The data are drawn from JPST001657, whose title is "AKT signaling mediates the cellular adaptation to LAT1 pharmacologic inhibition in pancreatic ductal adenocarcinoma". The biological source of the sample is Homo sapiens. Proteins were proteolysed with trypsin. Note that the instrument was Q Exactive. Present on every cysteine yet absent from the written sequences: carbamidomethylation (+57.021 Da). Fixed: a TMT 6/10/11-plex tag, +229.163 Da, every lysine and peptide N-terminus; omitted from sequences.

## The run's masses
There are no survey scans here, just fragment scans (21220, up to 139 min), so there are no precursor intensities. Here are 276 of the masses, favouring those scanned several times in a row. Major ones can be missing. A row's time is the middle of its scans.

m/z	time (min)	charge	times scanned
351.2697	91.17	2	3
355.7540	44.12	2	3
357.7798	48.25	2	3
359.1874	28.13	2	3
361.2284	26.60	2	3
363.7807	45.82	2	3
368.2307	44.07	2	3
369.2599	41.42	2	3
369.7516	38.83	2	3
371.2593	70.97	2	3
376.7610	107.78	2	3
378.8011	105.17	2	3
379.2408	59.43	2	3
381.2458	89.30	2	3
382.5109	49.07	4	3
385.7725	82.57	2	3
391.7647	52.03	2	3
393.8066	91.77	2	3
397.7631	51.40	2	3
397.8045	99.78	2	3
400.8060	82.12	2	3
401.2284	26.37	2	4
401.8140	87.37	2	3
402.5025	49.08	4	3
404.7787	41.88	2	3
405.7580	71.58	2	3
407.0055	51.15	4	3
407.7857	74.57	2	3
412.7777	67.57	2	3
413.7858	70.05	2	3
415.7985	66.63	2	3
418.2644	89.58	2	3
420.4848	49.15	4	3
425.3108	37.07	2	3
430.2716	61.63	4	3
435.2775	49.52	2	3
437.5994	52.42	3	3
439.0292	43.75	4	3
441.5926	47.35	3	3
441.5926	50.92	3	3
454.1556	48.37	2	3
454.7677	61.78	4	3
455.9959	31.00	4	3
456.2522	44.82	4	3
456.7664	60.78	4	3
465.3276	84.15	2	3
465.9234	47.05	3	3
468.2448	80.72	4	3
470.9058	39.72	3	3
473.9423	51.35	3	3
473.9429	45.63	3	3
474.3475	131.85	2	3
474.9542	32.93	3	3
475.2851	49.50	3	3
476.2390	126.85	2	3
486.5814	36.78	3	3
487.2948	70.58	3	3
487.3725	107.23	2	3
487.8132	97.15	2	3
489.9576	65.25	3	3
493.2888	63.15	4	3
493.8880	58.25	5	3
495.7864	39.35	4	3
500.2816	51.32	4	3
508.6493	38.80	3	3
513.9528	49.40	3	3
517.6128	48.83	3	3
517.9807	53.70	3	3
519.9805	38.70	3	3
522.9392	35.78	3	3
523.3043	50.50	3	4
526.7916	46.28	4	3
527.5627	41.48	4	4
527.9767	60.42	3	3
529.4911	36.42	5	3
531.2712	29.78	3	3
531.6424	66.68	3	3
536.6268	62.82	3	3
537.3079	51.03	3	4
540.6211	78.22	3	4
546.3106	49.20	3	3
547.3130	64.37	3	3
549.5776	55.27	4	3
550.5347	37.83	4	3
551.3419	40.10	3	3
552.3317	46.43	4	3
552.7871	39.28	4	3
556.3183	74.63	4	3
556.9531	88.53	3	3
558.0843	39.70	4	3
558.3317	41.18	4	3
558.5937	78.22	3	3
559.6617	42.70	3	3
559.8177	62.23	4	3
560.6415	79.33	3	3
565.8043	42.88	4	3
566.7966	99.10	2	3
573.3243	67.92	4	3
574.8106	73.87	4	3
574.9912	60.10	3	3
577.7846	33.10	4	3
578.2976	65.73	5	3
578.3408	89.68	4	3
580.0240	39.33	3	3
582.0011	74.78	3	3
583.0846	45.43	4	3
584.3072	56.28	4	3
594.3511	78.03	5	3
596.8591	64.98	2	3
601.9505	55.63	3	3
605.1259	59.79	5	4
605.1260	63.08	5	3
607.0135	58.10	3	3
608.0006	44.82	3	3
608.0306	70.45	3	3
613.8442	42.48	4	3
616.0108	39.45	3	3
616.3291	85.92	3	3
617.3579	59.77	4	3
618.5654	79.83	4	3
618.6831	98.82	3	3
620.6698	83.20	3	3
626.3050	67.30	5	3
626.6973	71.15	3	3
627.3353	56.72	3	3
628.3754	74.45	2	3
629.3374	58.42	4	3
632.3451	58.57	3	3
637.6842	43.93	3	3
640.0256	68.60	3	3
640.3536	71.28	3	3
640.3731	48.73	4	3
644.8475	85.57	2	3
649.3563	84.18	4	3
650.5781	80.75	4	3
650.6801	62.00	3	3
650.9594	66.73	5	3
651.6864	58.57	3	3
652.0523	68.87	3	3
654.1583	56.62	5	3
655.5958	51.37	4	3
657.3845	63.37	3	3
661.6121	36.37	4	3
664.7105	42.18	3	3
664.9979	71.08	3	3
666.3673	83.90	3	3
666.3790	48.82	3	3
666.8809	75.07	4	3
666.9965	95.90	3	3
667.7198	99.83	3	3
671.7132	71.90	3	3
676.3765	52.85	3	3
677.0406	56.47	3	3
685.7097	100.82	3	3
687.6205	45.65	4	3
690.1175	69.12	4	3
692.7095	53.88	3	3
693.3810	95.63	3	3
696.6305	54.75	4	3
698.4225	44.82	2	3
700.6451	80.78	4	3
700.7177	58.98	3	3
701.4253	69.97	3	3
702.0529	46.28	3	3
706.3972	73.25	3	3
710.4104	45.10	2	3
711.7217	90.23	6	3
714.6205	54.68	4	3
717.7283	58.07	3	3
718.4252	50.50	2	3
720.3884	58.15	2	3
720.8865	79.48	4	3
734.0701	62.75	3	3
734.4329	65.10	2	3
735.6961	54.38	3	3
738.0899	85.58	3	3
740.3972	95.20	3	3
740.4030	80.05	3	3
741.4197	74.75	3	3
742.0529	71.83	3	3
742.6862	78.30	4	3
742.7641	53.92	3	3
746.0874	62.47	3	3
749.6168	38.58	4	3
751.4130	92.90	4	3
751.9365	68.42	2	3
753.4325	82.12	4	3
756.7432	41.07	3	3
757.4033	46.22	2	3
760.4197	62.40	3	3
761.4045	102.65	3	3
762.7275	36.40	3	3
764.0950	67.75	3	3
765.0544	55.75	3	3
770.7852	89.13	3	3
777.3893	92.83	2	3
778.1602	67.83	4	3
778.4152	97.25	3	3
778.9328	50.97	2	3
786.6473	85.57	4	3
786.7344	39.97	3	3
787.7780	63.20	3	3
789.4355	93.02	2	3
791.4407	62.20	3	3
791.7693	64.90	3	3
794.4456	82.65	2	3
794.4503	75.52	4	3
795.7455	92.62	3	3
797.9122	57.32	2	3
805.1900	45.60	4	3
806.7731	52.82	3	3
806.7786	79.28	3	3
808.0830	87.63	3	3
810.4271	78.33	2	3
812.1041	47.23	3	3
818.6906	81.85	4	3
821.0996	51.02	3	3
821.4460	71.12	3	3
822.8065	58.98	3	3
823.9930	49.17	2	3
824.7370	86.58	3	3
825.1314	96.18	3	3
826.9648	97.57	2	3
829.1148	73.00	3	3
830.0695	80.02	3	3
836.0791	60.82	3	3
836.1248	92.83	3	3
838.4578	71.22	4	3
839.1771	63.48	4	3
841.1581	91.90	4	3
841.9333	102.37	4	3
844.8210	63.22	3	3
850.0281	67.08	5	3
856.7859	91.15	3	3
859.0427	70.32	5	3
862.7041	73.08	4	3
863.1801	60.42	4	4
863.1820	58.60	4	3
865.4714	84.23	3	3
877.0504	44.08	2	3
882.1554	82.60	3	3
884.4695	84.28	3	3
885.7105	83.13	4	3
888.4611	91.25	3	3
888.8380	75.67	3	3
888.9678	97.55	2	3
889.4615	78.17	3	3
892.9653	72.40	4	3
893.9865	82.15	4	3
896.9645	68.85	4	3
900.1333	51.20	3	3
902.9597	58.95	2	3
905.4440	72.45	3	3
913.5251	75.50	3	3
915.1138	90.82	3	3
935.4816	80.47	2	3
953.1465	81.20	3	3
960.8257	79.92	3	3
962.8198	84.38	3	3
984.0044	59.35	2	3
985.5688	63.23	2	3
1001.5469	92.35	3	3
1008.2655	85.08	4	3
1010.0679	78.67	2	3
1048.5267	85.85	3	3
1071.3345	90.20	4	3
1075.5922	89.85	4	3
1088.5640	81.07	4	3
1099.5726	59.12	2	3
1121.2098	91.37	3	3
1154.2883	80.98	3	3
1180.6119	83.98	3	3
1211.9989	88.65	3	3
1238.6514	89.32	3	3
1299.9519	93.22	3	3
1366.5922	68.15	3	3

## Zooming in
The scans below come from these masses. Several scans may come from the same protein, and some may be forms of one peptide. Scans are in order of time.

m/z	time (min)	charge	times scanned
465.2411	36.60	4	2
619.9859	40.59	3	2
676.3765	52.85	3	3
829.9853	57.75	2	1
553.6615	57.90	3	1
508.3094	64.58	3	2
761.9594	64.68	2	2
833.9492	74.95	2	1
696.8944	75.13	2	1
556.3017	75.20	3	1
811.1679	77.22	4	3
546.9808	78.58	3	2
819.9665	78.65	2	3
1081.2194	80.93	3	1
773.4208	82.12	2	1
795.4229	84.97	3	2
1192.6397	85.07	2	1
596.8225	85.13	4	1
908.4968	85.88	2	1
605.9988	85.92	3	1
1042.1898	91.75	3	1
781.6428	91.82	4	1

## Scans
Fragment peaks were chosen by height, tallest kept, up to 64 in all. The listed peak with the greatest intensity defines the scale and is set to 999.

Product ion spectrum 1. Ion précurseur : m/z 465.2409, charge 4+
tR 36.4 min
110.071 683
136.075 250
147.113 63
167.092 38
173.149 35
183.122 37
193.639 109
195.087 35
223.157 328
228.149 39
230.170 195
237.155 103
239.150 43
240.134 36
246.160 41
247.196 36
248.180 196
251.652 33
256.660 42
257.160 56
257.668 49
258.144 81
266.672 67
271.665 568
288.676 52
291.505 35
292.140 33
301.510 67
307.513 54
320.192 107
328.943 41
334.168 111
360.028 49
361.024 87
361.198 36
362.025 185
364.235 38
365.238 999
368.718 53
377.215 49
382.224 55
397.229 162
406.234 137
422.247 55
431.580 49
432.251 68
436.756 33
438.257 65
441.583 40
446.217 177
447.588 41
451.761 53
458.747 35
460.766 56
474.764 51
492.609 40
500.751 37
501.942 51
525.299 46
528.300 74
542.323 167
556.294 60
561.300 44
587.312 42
Fragment matches: 110.07 immonium H, 136.08 immonium Y, 193.64 b1 2+, 228.15 b2-H2O 2+, 230.17 cleaved tag, 237.16 b2 2+, 271.67 b3-H3PO4 2+, 292.14 internal PGH, 320.19 b4-H3PO4 2+, 368.72 b5-H3PO4 2+, 397.23 b6-H3PO4 2+, 446.22 b6 2+, 542.32 b3-H3PO4, 561.30 y7 2+
Sequences that fit:
1) RSS(+79.97)PPGHYYQK 85%
2) RS(+79.97)SPPGHYYQK 10%
The doubt is over which residue is modified.
Source protein: OCIA domain-containing protein 1 (OCIAD1, Q9NX40)

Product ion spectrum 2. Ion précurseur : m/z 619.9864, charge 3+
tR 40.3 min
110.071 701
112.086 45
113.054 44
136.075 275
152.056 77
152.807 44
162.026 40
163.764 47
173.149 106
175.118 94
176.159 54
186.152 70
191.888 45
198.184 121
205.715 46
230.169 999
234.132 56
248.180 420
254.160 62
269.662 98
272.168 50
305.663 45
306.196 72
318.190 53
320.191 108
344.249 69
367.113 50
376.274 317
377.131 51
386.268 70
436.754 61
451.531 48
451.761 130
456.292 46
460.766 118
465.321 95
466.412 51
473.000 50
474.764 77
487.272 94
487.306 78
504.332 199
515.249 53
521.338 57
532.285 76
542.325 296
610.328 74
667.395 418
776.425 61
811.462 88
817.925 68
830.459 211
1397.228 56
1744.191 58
Fragment matches: 110.07 immonium H, 112.09 immonium R-NH3, 136.08 immonium Y, 230.17 cleaved tag, 320.19 b4-H3PO4 2+, 376.27 y1, 386.27 b1, 487.31 y2-NH3, 504.33 y2, 542.33 b3-H3PO4, 667.40 y3, 830.46 y4
Sequences that fit:
1) RSS(+79.97)PPGHYYQK 65%
2) RS(+79.97)SPPGHYYQK 30%
The doubt is over which residue is modified.
Source protein: OCIA domain-containing protein 1 (OCIAD1, Q9NX40)

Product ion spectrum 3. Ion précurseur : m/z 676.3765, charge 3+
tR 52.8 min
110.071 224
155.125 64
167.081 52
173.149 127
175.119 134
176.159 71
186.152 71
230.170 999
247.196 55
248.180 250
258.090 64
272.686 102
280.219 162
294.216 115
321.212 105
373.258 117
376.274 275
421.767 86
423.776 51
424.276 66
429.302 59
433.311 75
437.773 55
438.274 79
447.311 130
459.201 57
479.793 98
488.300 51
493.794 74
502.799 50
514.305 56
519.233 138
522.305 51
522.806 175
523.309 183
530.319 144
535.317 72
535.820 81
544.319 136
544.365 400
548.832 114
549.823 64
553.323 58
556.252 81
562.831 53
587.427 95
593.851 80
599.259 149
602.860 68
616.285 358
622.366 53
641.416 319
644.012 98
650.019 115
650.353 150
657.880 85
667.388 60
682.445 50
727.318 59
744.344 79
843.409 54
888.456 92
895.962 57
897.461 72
Fragment matches: 230.17 cleaved tag, 272.69 y3 2+, 294.22 b1 2+, 321.21 y4 2+, 376.27 y1, 429.30 y2-H2O, 437.77 b4 2+, 447.31 y2, 488.30 b5 2+, 522.81 b6-H3PO4 2+, 523.31 b6-H3PO4 2+ M+1, 544.37 y3, 587.43 b1, 641.42 y4
Sequences that fit:
1) KASETS(+79.97)PFPPAK 90%
2) KASET(+79.97)SPFPPAK 5%
The doubt is over which residue is modified.
Source protein: Protein CUSTOS (CUSTOS, Q96C57)

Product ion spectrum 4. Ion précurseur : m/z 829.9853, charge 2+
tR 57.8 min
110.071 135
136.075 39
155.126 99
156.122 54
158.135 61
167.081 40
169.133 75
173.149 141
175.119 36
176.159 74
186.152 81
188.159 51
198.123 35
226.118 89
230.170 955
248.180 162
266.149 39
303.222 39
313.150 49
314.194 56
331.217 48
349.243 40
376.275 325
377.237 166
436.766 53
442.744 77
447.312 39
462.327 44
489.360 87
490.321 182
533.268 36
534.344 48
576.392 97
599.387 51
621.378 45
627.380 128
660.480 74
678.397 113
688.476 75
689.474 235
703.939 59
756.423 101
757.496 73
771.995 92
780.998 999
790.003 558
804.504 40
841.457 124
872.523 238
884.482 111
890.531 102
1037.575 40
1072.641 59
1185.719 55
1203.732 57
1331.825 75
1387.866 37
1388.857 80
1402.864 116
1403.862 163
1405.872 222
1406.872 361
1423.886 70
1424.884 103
Fragment matches: 230.17 cleaved tag, 303.22 a1, 331.22 b1, 376.28 y1, 436.77 b4-H3PO4 2+, 489.36 y2, 576.39 y3, 660.48 a2, 688.48 b2, 689.47 y4, 757.50 b3-H3PO4, 781.00 prec-H3PO4 2+, 804.50 y5, 872.52 b4-H3PO4, 1072.64 b6-H3PO4, 1185.72 b7-H3PO4
Sequences that fit:
1) TKS(+79.97)DLSLK 99%
Source protein: Isoform 3 of Two pore channel protein 1 (TPCN1, Q9ULQ1-3) (or a close relative)

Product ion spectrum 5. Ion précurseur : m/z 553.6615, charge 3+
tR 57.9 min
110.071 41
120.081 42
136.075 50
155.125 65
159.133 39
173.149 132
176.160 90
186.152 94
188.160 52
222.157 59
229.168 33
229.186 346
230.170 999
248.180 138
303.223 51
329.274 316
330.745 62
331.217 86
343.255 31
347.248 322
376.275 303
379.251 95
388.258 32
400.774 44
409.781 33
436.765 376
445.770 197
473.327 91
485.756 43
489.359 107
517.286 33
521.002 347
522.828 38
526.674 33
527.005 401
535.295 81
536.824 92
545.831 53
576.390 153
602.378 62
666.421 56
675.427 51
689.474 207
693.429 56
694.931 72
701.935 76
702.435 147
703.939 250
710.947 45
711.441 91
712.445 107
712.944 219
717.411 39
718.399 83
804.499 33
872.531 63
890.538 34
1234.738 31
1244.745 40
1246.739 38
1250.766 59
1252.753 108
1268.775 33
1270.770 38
The same neutral mass as scan 4, at another charge and at about the same time. Recurring here: that scan's b1, y1, y2, y3, y4 and y5.
Fragment matches: 230.17 cleaved tag, 303.22 a1, 331.22 b1, 376.28 y1, 379.25 b3-H3PO4 2+, 436.77 b4-H3PO4 2+, 485.76 b4 2+, 489.36 y2, 521.00 prec-H3PO4 3+, 536.82 b6-H3PO4 2+, 576.39 y3, 689.47 y4, 804.50 y5
Sequences that fit:
1) TKS(+79.97)DLSLK 95%
Source protein: Isoform 3 of Two pore channel protein 1 (TPCN1, Q9ULQ1-3) (or a close relative)

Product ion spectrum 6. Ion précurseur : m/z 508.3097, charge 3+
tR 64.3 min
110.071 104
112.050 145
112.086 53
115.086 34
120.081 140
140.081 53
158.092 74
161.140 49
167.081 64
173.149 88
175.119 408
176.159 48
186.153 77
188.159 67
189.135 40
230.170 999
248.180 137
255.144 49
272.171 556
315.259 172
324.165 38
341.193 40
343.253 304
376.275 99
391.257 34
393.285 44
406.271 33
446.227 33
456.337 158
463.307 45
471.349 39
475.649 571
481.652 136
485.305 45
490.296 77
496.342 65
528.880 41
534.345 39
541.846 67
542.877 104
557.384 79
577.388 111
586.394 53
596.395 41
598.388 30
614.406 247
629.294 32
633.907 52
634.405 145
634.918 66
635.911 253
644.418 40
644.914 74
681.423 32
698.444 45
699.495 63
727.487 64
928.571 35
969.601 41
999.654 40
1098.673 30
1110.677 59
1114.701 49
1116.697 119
Fragment matches: 112.09 immonium R-NH3, 158.09 y1-NH3, 175.12 y1, 230.17 cleaved tag, 255.14 y2-NH3, 272.17 y2, 315.26 a1, 341.19 y3-H3PO4, 343.25 b1, 406.27 y5-H3PO4 2+, 456.34 b2, 471.35 internal IK, 475.65 prec-H3PO4 3+, 485.31 y7-H3PO4 2+, 541.85 y8-H3PO4 2+, 542.88 b6 2+, 557.38 b3, 577.39 b7-H3PO4 2+, 596.40 b4-H2O, 614.41 b4, 698.44 y4-H3PO4, 699.50 a5, 727.49 b5, 969.60 y7-H3PO4
Sequences that fit:
1) LLTGIKS(+79.97)PR 99%
Source protein: MAX gene-associated protein (MGA, Q8IWI9)

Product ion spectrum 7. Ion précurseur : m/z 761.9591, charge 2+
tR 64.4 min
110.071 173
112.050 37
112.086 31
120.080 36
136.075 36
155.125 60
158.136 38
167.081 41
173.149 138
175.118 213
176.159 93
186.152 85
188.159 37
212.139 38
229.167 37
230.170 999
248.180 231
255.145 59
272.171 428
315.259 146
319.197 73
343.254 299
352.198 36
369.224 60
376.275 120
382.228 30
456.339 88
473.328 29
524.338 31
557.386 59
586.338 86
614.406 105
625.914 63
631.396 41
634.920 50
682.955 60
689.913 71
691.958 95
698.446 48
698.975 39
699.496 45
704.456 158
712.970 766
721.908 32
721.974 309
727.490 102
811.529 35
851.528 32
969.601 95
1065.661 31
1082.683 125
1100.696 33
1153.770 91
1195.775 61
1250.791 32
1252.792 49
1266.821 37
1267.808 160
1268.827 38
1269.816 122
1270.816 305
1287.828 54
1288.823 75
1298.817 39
The same neutral mass as scan 6, at another charge and at about the same time. Recurring here: scan 6's b1, b2, b3, b4, b5, y1 and y2.
Fragment matches: 112.09 immonium R-NH3, 175.12 y1, 230.17 cleaved tag, 255.15 y2-NH3, 272.17 y2, 315.26 a1, 343.25 b1, 456.34 b2, 557.39 b3, 614.41 b4, 625.91 b8-H3PO4 2+, 698.45 y4-H3PO4, 699.50 a5, 712.97 prec-H3PO4 2+, 727.49 b5, 811.53 y5-H3PO4, 969.60 y7-H3PO4, 1082.68 y8-H3PO4, 1153.77 b7-H3PO4
Sequences that fit:
1) LLTGIKS(+79.97)PR 99%
Source protein: MAX gene-associated protein (MGA, Q8IWI9)

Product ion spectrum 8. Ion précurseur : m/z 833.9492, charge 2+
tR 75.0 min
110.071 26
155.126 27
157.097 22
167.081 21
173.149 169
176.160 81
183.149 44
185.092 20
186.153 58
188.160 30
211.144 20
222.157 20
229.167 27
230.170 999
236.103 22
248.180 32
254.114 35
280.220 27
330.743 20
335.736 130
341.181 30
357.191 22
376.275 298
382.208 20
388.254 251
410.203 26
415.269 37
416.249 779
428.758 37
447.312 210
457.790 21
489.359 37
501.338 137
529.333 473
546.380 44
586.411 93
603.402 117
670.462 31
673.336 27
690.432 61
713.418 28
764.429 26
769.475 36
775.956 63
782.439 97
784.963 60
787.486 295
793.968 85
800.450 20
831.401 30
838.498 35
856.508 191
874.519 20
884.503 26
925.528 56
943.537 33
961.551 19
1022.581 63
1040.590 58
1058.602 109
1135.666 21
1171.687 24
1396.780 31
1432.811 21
Fragment matches: 157.10 internal GV, 167.08 internal PS-H2O, 183.15 internal LP-CO, 185.09 internal PS, 211.14 internal LP, 230.17 cleaved tag, 341.18 internal PSGV, 376.28 y1, 388.25 a1, 416.25 b1, 428.76 y7-H3PO4 2+, 447.31 y2, 501.34 a2, 529.33 b2, 546.38 y3, 603.40 y4, 690.43 y5, 713.42 b4, 769.48 y6-H2O, 782.44 b5-H3PO4, 784.96 prec-H3PO4 2+, 787.49 y6, 856.51 y7-H3PO4, 943.54 y8-H3PO4, 1040.59 y9-H3PO4
Sequences that fit:
1) WLPSS(+79.97)PSGVAK 98%
Source protein: MAX gene-associated protein (MGA, Q8IWI9)

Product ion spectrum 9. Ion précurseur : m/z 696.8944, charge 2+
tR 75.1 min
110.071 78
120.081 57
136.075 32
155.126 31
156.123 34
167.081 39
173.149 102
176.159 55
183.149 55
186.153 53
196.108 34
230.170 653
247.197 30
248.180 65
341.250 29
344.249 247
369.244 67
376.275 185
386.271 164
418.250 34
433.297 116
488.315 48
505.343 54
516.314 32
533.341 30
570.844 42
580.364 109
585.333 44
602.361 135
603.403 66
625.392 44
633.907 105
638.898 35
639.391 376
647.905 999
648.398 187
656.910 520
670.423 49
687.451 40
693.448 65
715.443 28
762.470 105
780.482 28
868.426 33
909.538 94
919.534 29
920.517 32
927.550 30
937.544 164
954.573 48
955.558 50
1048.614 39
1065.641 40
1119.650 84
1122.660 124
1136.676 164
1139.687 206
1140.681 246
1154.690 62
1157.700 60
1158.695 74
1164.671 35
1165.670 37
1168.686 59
Fragment matches: 120.08 immonium F, 230.17 cleaved tag, 376.28 y1, 386.27 b1, 433.30 y2, 505.34 a2, 516.31 b2-NH3, 533.34 b2, 580.36 y3, 602.36 b3-H3PO4, 647.91 prec-H3PO4 2+, 693.45 y4, 715.44 b4-H3PO4, 762.47 y5-H3PO4, 909.54 y6-H3PO4, 919.53 b6-H3PO4
Sequences that fit:
1) RFS(+79.97)LFGK 90%
2) RFS(+79.97)IFGK 5%
Leucine and isoleucine cannot be told apart here.
Source protein: Spectrin beta chain, non-erythrocytic 1 (SPTBN1, Q01082) (or a close relative)

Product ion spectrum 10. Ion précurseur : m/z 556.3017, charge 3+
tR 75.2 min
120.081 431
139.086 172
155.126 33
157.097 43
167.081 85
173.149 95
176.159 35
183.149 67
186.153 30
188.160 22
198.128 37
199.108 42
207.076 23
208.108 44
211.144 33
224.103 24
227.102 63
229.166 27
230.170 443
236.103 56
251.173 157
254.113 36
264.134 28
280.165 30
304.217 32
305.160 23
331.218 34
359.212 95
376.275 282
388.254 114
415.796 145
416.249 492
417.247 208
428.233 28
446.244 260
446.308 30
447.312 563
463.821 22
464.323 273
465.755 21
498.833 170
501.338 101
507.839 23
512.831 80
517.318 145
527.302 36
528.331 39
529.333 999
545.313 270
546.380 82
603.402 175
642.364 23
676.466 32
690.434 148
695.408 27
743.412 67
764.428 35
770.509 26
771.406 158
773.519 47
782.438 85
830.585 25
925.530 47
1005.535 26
The same neutral mass as scan 8, in a different charge state and at about the same time. Recurring here: scan 8's b1, b2, y1, y2, y3, y4 and y5.
Fragment matches: 157.10 internal GV, 183.15 internal LP-CO, 211.14 internal LP, 230.17 cleaved tag, 376.28 y1, 388.25 a1, 416.25 b1, 447.31 y2, 501.34 a2, 529.33 b2, 546.38 y3, 603.40 y4, 690.43 y5, 695.41 b4-H2O, 782.44 b5-H3PO4
Sequences that fit:
1) WLPSS(+79.97)PSGVAK 75%
2) WLPS(+79.97)SPSGVAK 25%
The doubt is over which residue is modified.
Source protein: MAX gene-associated protein (MGA, Q8IWI9)

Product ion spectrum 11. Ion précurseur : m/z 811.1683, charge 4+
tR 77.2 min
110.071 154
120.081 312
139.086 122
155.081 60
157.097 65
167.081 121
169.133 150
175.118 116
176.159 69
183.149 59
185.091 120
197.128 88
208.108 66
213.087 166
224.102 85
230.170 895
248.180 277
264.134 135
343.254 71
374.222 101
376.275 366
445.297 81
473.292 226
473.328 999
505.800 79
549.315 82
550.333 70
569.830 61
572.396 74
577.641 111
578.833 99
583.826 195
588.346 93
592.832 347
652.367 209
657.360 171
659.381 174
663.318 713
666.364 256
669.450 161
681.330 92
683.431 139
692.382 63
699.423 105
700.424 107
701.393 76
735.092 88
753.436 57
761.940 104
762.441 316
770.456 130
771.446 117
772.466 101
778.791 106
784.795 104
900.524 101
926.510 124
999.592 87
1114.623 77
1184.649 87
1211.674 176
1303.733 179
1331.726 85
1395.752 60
Fragment matches: 120.08 immonium F, 175.12 y1, 230.17 cleaved tag, 343.25 b1, 505.80 b7 2+, 549.32 b8 2+, 583.83 b9-H2O 2+, 588.35 y5, 592.83 b9 2+, 657.36 b10-H2O 2+, 659.38 y6, 666.36 b10 2+, 772.47 y7, 900.52 y8, 999.59 y9, 1114.62 y10, 1184.65 b9, 1211.67 y11, 1303.73 a10, 1331.73 b10, 1395.75 y13
Sequences that fit:
1) LRPQSAQSSFPPS(+79.97)PGPSPDVQLATLAQR 85%
2) LRPQSAQSSFPPSPGPS(+79.97)PDVQLATLAQR 10%
The doubt is over which residue is modified.
Source protein: Lipid droplet-regulating VLDL assembly factor AUP1 (AUP1, Q9Y679)

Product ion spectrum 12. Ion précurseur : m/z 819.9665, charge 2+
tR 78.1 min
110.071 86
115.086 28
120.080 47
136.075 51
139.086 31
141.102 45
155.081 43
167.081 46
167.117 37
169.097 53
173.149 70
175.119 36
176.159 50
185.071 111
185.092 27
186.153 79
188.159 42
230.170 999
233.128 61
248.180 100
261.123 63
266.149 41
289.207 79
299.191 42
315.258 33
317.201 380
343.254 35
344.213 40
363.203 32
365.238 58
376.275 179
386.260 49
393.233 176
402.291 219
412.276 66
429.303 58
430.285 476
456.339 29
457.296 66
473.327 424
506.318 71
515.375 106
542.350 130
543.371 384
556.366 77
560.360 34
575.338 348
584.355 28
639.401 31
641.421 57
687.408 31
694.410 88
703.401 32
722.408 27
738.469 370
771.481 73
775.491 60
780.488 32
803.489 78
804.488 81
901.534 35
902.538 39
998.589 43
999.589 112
Fragment matches: 136.08 immonium Y, 230.17 cleaved tag, 233.13 internal PY-CO, 261.12 internal PY, 289.21 a1, 317.20 b1, 376.28 y1, 402.29 a2, 412.28 b2-H2O, 430.29 b2, 473.33 y2, 515.38 a3, 542.35 y3-H3PO4, 543.37 b3, 641.42 y4-H3PO4, 738.47 y5-H3PO4, 775.49 a5, 803.49 b5, 804.49 b5 M+1, 901.53 y6-H3PO4, 902.54 y6-H3PO4 M+1, 998.59 y7-H3PO4
Sequences that fit:
1) SILPYPVS(+79.97)PK 99%
Source protein: MAX gene-associated protein (MGA, Q8IWI9)

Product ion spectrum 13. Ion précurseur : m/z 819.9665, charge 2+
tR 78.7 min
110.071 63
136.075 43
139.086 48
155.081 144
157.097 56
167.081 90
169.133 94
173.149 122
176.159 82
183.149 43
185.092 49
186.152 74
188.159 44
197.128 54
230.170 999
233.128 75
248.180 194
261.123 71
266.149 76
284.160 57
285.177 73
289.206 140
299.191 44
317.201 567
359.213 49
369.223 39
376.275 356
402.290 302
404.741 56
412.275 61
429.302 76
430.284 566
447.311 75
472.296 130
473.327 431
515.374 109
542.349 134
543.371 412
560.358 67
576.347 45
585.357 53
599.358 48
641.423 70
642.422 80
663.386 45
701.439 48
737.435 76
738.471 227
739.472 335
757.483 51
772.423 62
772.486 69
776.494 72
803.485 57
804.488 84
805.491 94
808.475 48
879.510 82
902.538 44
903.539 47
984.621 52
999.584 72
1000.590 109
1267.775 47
The same precursor as scan 12. Recurring here: scan 12's b1, b2, b3, b5, y1 and y2.
Fragment matches: 136.08 immonium Y, 169.13 internal PV-CO, 197.13 internal PV, 230.17 cleaved tag, 233.13 internal PY-CO, 261.12 internal PY, 289.21 a1, 317.20 b1, 376.28 y1, 402.29 a2, 412.28 b2-H2O, 430.28 b2, 473.33 y2, 515.37 a3, 542.35 y3-H3PO4, 543.37 b3, 641.42 y4-H3PO4, 738.47 y5-H3PO4, 803.49 b5
Sequences that fit:
1) SILPYPVS(+79.97)PK 99%
Source protein: MAX gene-associated protein (MGA, Q8IWI9)

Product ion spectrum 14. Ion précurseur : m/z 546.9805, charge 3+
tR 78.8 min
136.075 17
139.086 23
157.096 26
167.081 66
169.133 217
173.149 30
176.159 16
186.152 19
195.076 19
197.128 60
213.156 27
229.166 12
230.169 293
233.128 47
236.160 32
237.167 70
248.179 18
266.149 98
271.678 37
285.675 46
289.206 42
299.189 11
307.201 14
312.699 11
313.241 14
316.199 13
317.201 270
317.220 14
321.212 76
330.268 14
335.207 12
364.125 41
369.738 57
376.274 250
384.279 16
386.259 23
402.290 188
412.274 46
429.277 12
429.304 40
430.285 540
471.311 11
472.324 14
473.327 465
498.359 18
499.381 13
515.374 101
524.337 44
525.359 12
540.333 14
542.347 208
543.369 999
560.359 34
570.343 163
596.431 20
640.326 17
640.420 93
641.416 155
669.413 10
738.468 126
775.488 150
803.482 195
The same neutral mass as scan 12, at another charge. Shared peaks include that scan's b1, b2, b3, b5, y1 and y2.
Fragment matches: 136.08 immonium Y, 169.13 internal PV-CO, 197.13 internal PV, 230.17 cleaved tag, 237.17 y2 2+, 271.68 y3-H3PO4 2+, 289.21 a1, 317.20 b1, 321.21 y4-H3PO4 2+, 364.13 internal PVS(+79.97), 369.74 y5-H3PO4 2+, 376.27 y1, 402.29 a2, 412.27 b2-H2O, 430.29 b2, 473.33 y2, 515.37 a3, 525.36 b3-H2O, 542.35 y3-H3PO4, 543.37 b3, 640.33 y3, 640.42 b4, 641.42 y4-H3PO4, 738.47 y5-H3PO4, 775.49 a5, 803.48 b5
Sequences that fit:
1) SILPYPVS(+79.97)PK 99%
Source protein: MAX gene-associated protein (MGA, Q8IWI9)

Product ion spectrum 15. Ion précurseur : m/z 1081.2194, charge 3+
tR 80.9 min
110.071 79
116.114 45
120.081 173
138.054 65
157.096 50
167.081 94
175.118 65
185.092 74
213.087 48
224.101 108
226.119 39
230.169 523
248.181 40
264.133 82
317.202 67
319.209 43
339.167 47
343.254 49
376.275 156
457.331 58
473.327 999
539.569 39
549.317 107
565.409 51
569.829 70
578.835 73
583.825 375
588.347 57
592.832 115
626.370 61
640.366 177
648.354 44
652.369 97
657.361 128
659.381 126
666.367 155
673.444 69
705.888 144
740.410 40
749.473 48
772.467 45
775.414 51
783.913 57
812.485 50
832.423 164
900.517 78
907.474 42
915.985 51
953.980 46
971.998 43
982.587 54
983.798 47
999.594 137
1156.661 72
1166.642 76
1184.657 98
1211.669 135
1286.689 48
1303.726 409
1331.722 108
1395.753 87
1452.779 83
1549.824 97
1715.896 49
Same neutral mass as scan 11, in a different charge state, but 4 min later. Shared peaks include scan 11's y1, y5, y6, y7, y8, y9, y11 and y13.
Fragment matches: 120.08 immonium F, 175.12 y1, 230.17 cleaved tag, 339.17 internal PGPS, 343.25 b1, 549.32 b8 2+, 583.83 b9-H2O 2+, 588.35 y5, 592.83 b9 2+, 657.36 b10-H2O 2+, 659.38 y6, 666.37 b10 2+, 705.89 b11-H2O 2+, 772.47 y7, 775.41 y15 2+, 900.52 y8, 999.59 y9, 1156.66 a9, 1166.64 b9-H2O, 1184.66 b9, 1211.67 y11, 1303.73 a10, 1331.72 b10, 1395.75 y13, 1452.78 y14, 1549.82 y15, 1715.90 y17-H3PO4
Sequences that fit:
1) LRPQSAQSSFPPS(+79.97)PGPSPDVQLATLAQR 85%
2) LRPQSAQSS(+79.97)FPPSPGPSPDVQLATLAQR 15%
The doubt is over which residue is modified.
Source protein: Lipid droplet-regulating VLDL assembly factor AUP1 (AUP1, Q9Y679)

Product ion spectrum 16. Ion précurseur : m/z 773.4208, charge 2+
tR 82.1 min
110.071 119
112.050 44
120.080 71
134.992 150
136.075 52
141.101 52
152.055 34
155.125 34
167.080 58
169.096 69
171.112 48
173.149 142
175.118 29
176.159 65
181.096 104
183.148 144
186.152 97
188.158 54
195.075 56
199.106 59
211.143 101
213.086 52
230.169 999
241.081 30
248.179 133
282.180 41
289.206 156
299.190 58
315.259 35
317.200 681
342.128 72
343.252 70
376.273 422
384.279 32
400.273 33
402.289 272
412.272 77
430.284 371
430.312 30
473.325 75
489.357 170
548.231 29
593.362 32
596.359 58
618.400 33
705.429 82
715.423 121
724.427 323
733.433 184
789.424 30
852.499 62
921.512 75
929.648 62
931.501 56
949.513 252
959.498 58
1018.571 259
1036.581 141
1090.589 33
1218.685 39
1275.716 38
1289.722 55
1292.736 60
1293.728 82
Fragment matches: 120.08 immonium F, 183.15 internal LP-CO, 211.14 internal LP, 230.17 cleaved tag, 289.21 a1, 317.20 b1, 376.27 y1, 402.29 a2, 412.27 b2-H2O, 430.28 b2, 489.36 y2, 596.36 b4-H3PO4, 618.40 y3, 705.43 y4, 724.43 prec-H3PO4 2+, 852.50 y5, 921.51 y6-H3PO4, 959.50 b7-H3PO4, 1018.57 y7-H3PO4
Sequences that fit:
1) SLPS(+79.97)FSEIK 99%
Source protein: Histamine H1 receptor (HRH1, P35367)

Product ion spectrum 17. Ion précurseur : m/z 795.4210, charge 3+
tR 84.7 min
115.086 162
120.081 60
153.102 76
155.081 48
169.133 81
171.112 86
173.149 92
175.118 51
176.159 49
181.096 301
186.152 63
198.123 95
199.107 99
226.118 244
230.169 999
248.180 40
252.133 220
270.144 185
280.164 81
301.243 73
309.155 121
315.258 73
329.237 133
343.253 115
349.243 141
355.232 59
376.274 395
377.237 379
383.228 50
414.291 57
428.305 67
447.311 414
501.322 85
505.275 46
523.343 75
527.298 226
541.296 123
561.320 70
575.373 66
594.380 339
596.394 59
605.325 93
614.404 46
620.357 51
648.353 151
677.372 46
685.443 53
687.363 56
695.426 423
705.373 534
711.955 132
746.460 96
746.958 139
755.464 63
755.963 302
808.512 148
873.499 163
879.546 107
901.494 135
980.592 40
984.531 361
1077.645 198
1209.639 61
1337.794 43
Fragment matches: 120.08 immonium F, 155.08 internal GP, 171.11 internal PT-CO, 181.10 internal PT-H2O, 198.12 internal PQ-CO, 199.11 internal PT, 226.12 internal PQ, 230.17 cleaved tag, 252.13 internal PTA-H2O, 270.14 internal PTA, 349.24 a1, 376.27 y1, 377.24 b1, 383.23 internal PTAL, 447.31 y2, 561.32 b3, 594.38 y3, 620.36 a4, 648.35 b4, 687.36 b5-H2O, 695.43 y4, 705.37 b5, 808.51 y5, 873.50 a7, 879.55 y6, 901.49 b7, 980.59 y7, 984.53 b8-H3PO4, 1077.65 y8, 1209.64 b10-H3PO4
Sequences that fit:
1) FPSSGPVT(+79.97)PQPTALTFAK 90%
Source protein: Lipid droplet-regulating VLDL assembly factor AUP1 (AUP1, Q9Y679)

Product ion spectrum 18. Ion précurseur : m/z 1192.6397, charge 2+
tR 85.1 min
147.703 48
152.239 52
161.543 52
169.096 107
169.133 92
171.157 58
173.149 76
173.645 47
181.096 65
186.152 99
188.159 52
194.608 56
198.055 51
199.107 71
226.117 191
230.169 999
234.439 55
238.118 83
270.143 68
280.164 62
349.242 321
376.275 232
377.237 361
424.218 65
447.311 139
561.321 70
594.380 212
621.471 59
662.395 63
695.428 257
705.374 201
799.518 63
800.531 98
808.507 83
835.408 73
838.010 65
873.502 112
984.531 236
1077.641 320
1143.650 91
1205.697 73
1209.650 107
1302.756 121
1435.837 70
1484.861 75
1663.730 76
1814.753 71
The same neutral mass as scan 17, in a different charge state and at about the same time. Shared peaks include that scan's b3, b5, y1, y2, y3, y4, y5 and y8.
Fragment matches: 181.10 internal PT-H2O, 199.11 internal PT, 226.12 internal PQ, 230.17 cleaved tag, 270.14 internal PTA, 349.24 a1, 376.28 y1, 377.24 b1, 424.22 internal PQPT, 447.31 y2, 561.32 b3, 594.38 y3, 695.43 y4, 705.37 b5, 808.51 y5, 984.53 b8-H3PO4, 1077.64 y8, 1143.65 prec-H3PO4 2+, 1205.70 y9, 1209.65 b10-H3PO4, 1302.76 y10, 1484.86 y12-H3PO4
Sequences that fit:
1) FPSSGPVT(+79.97)PQPTALTFAK 99%
Source protein: Lipid droplet-regulating VLDL assembly factor AUP1 (AUP1, Q9Y679)

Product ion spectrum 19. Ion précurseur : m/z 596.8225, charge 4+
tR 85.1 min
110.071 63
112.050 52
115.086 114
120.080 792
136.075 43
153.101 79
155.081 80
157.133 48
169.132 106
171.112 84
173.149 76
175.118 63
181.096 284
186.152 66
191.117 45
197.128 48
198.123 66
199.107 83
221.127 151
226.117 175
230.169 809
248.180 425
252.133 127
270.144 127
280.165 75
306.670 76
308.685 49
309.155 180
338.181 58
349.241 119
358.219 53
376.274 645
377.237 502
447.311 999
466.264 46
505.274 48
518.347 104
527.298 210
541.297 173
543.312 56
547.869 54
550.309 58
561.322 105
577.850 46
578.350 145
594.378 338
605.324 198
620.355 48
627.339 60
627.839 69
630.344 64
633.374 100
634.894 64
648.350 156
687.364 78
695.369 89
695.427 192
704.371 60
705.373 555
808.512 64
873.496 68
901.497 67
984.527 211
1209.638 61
The same neutral mass as scan 18, in a different charge state and at about the same time. Recurring here: that scan's b1, b3, b5, y1, y2, y3, y4 and y5.
Fragment matches: 120.08 immonium F, 155.08 internal GP, 169.13 internal PV-CO, 171.11 internal PT-CO, 181.10 internal PT-H2O, 197.13 internal PV, 198.12 internal PQ-CO, 199.11 internal PT, 226.12 internal PQ, 230.17 cleaved tag, 252.13 internal PTA-H2O, 270.14 internal PTA, 349.24 a1, 376.27 y1, 377.24 b1, 447.31 y2, 543.31 b3-H2O, 561.32 b3, 594.38 y3, 620.36 a4, 630.34 b4-H2O, 648.35 b4, 687.36 b5-H2O, 695.43 y4, 705.37 b5, 808.51 y5, 873.50 a7, 901.50 b7, 984.53 b8-H3PO4, 1209.64 b10-H3PO4
Sequences that fit:
1) FPSSGPVT(+79.97)PQPTALTFAK 99%
Source protein: Lipid droplet-regulating VLDL assembly factor AUP1 (AUP1, Q9Y679)

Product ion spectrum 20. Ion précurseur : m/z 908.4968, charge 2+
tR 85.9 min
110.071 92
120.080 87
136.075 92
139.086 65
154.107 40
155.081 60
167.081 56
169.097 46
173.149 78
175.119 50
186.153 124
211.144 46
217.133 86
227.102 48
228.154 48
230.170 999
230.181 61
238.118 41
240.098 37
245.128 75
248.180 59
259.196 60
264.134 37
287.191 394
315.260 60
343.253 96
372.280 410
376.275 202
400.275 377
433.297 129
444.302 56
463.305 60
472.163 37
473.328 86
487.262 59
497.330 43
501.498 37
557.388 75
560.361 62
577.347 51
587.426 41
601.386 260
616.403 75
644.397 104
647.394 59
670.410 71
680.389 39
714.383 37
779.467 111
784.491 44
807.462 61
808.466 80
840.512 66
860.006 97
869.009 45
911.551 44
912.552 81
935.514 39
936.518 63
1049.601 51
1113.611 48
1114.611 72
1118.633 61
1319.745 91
Fragment matches: 120.08 immonium F, 136.08 immonium Y, 230.17 cleaved tag, 259.20 a1, 287.19 b1, 372.28 a2, 376.28 y1, 400.28 b2, 433.30 y2, 497.33 b3, 601.39 y4, 616.40 a4, 644.40 b4, 670.41 y5-H3PO4, 779.47 a5, 807.46 b5, 840.51 y7-H3PO4, 911.55 y8-H3PO4, 935.51 b7
Sequences that fit:
1) GLPFYAGLS(+79.97)PAGK 99%
Source protein: MAX gene-associated protein (MGA, Q8IWI9)

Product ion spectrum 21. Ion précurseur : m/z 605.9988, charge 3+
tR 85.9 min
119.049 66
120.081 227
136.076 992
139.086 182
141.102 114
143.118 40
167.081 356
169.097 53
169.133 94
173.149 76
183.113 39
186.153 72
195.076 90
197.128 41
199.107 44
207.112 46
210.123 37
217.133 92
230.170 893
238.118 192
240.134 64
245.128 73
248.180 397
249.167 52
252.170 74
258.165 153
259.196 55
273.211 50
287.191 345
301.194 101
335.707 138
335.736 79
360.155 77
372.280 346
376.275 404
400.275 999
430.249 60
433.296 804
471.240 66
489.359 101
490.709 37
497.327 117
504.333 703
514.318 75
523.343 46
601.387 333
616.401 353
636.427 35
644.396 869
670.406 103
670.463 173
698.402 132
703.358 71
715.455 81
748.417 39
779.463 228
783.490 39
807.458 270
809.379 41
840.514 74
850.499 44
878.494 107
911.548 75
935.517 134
Same neutral mass as scan 20, at another charge and at about the same time. Shared peaks include that scan's b2, b3, b4, b5, b7, y1, y2 and y4.
Fragment matches: 120.08 immonium F, 136.08 immonium Y, 141.10 internal PA-CO, 169.10 internal PA, 217.13 internal PF-CO, 230.17 cleaved tag, 245.13 internal PF, 259.20 a1, 287.19 b1, 301.19 y4 2+, 335.71 y5-H3PO4 2+, 372.28 a2, 376.28 y1, 400.28 b2, 433.30 y2, 497.33 b3, 504.33 y3, 601.39 y4, 616.40 a4, 644.40 b4, 670.41 y5-H3PO4, 779.46 a5, 783.49 y6-H3PO4, 807.46 b5, 840.51 y7-H3PO4, 850.50 a6, 878.49 b6, 911.55 y8-H3PO4, 935.52 b7
Sequences that fit:
1) GLPFYAGLS(+79.97)PAGK 99%
Source protein: MAX gene-associated protein (MGA, Q8IWI9)

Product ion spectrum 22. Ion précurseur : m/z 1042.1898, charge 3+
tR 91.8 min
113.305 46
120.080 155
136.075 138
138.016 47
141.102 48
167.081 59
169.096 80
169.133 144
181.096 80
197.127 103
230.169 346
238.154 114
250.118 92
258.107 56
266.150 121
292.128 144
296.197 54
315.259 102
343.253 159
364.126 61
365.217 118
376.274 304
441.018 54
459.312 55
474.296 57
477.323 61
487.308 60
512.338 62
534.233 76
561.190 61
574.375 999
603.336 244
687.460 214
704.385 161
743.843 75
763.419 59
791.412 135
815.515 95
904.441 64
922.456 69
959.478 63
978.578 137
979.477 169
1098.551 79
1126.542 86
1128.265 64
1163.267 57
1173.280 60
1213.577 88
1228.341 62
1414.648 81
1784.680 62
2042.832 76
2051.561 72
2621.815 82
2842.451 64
Fragment matches: 120.08 immonium F, 136.08 immonium Y, 141.10 internal AP-CO, 169.10 internal AP, 169.13 internal PV-CO, 197.13 internal PV, 230.17 cleaved tag, 292.13 internal YQ, 296.20 internal PVV, 315.26 a1, 343.25 b1, 364.13 internal S(+79.97)PV, 376.27 y1, 459.31 y2-H2O, 474.30 b2, 477.32 y2, 574.38 y3, 603.34 b3, 687.46 y4, 704.39 b4, 763.42 a5, 791.41 b5, 815.52 y5, 904.44 b6-H2O, 922.46 b6, 978.58 y6, 979.48 b7, 1098.55 a8, 1126.54 b8, 1213.58 b9, 1414.65 b11
Sequences that fit:
1) LMETSMGFSSNAPTS(+79.97)PVVYQLPTK at M+1 80%
2) LMETSMGFSSNAPT(+79.97)SPVVYQLPTK at M+1 15%
The doubt is over which residue is modified.
Source protein: MAX gene-associated protein (MGA, Q8IWI9)

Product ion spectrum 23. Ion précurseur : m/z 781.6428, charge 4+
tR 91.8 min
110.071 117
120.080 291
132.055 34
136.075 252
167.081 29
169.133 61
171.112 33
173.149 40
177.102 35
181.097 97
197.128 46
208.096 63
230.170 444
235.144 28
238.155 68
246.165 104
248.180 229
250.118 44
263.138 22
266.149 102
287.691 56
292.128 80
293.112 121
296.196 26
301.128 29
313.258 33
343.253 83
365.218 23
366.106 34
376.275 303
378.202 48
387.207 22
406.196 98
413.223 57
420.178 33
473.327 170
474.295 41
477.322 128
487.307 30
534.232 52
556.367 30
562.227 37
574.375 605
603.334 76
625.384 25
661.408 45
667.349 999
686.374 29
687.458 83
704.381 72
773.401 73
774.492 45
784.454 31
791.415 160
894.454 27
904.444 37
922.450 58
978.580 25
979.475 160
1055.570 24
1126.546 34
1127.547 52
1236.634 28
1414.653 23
Fragment matches: 120.08 immonium F, 136.08 immonium Y, 169.13 internal PV-CO, 197.13 internal PV, 230.17 cleaved tag, 235.14 internal VY-CO, 263.14 internal VY, 287.69 y3 2+, 292.13 internal YQ, 296.20 internal PVV, 343.25 b1, 366.11 internal PTS(+79.97), 376.28 y1, 474.30 b2, 477.32 y2, 556.37 y3-H2O, 562.23 internal PTS(+79.97)PV, 574.38 y3, 603.33 b3, 686.37 b4-H2O, 687.46 y4, 704.38 b4, 773.40 b5-H2O, 791.42 b5, 894.45 a6, 904.44 b6-H2O, 922.45 b6, 978.58 y6, 979.48 b7, 1126.55 b8, 1414.65 b11
Sequences that fit:
1) LMETSMGFSSNAPTS(+79.97)PVVYQLPTK 80%
2) LMETSMGFSSNAPT(+79.97)SPVVYQLPTK 10%
The doubt is over which residue is modified.
Source protein: MAX gene-associated protein (MGA, Q8IWI9)

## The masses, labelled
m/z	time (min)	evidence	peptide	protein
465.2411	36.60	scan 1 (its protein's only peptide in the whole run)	RSS(+79.97)PPGHYYQK (site uncertain)	OCIAD1 (rests on one peptide)
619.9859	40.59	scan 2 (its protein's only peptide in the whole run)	RSS(+79.97)PPGHYYQK (site uncertain)	OCIAD1 (rests on one peptide)
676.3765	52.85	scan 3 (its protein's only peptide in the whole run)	KASETS(+79.97)PFPPAK (site uncertain)	CUSTOS (rests on one peptide)
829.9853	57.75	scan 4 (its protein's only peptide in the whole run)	TKS(+79.97)DLSLK	TPCN1 (or a close relative) (rests on one peptide)
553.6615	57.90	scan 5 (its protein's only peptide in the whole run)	TKS(+79.97)DLSLK	TPCN1 (or a close relative) (rests on one peptide)
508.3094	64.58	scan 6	LLTGIKS(+79.97)PR	MGA
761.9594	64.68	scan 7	LLTGIKS(+79.97)PR	MGA
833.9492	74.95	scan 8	WLPSS(+79.97)PSGVAK	MGA
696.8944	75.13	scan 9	RFS(+79.97)LFGK	SPTBN1 (or a close relative)
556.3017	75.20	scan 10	WLPSS(+79.97)PSGVAK (site uncertain)	MGA
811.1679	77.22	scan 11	LRPQSAQSSFPPS(+79.97)PGPSPDVQLATLAQR (site uncertain)	AUP1
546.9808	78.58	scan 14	SILPYPVS(+79.97)PK	MGA
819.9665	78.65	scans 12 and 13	SILPYPVS(+79.97)PK	MGA
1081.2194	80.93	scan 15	LRPQSAQSSFPPS(+79.97)PGPSPDVQLATLAQR (site uncertain)	AUP1
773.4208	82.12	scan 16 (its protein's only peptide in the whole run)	SLPS(+79.97)FSEIK	HRH1 (rests on one peptide)
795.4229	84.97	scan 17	FPSSGPVT(+79.97)PQPTALTFAK	AUP1
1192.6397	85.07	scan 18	FPSSGPVT(+79.97)PQPTALTFAK	AUP1
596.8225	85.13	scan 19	FPSSGPVT(+79.97)PQPTALTFAK	AUP1
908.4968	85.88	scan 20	GLPFYAGLS(+79.97)PAGK	MGA
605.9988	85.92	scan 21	GLPFYAGLS(+79.97)PAGK	MGA
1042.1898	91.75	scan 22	LMETSMGFSSNAPTS(+79.97)PVVYQLPTK at M+1 (site uncertain)	MGA
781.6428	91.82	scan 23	LMETSMGFSSNAPTS(+79.97)PVVYQLPTK (site uncertain)	MGA

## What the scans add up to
- Scans 6, 7, 8, 10, 12, 13, 14, 20, 21, 22 and 23: 5 peptides of MAX gene-associated protein (MGA, Q8IWI9). These scans cover residues 445-455, 837-860, 917-926, 1202-1210 and 1449-1461 of its 3065 residues.
- Scans 11, 15, 17, 18 and 19: 2 peptides of Lipid droplet-regulating VLDL assembly factor AUP1 (AUP1, Q9Y679). These scans cover residues 276-303 and 360-377 of its 410 residues.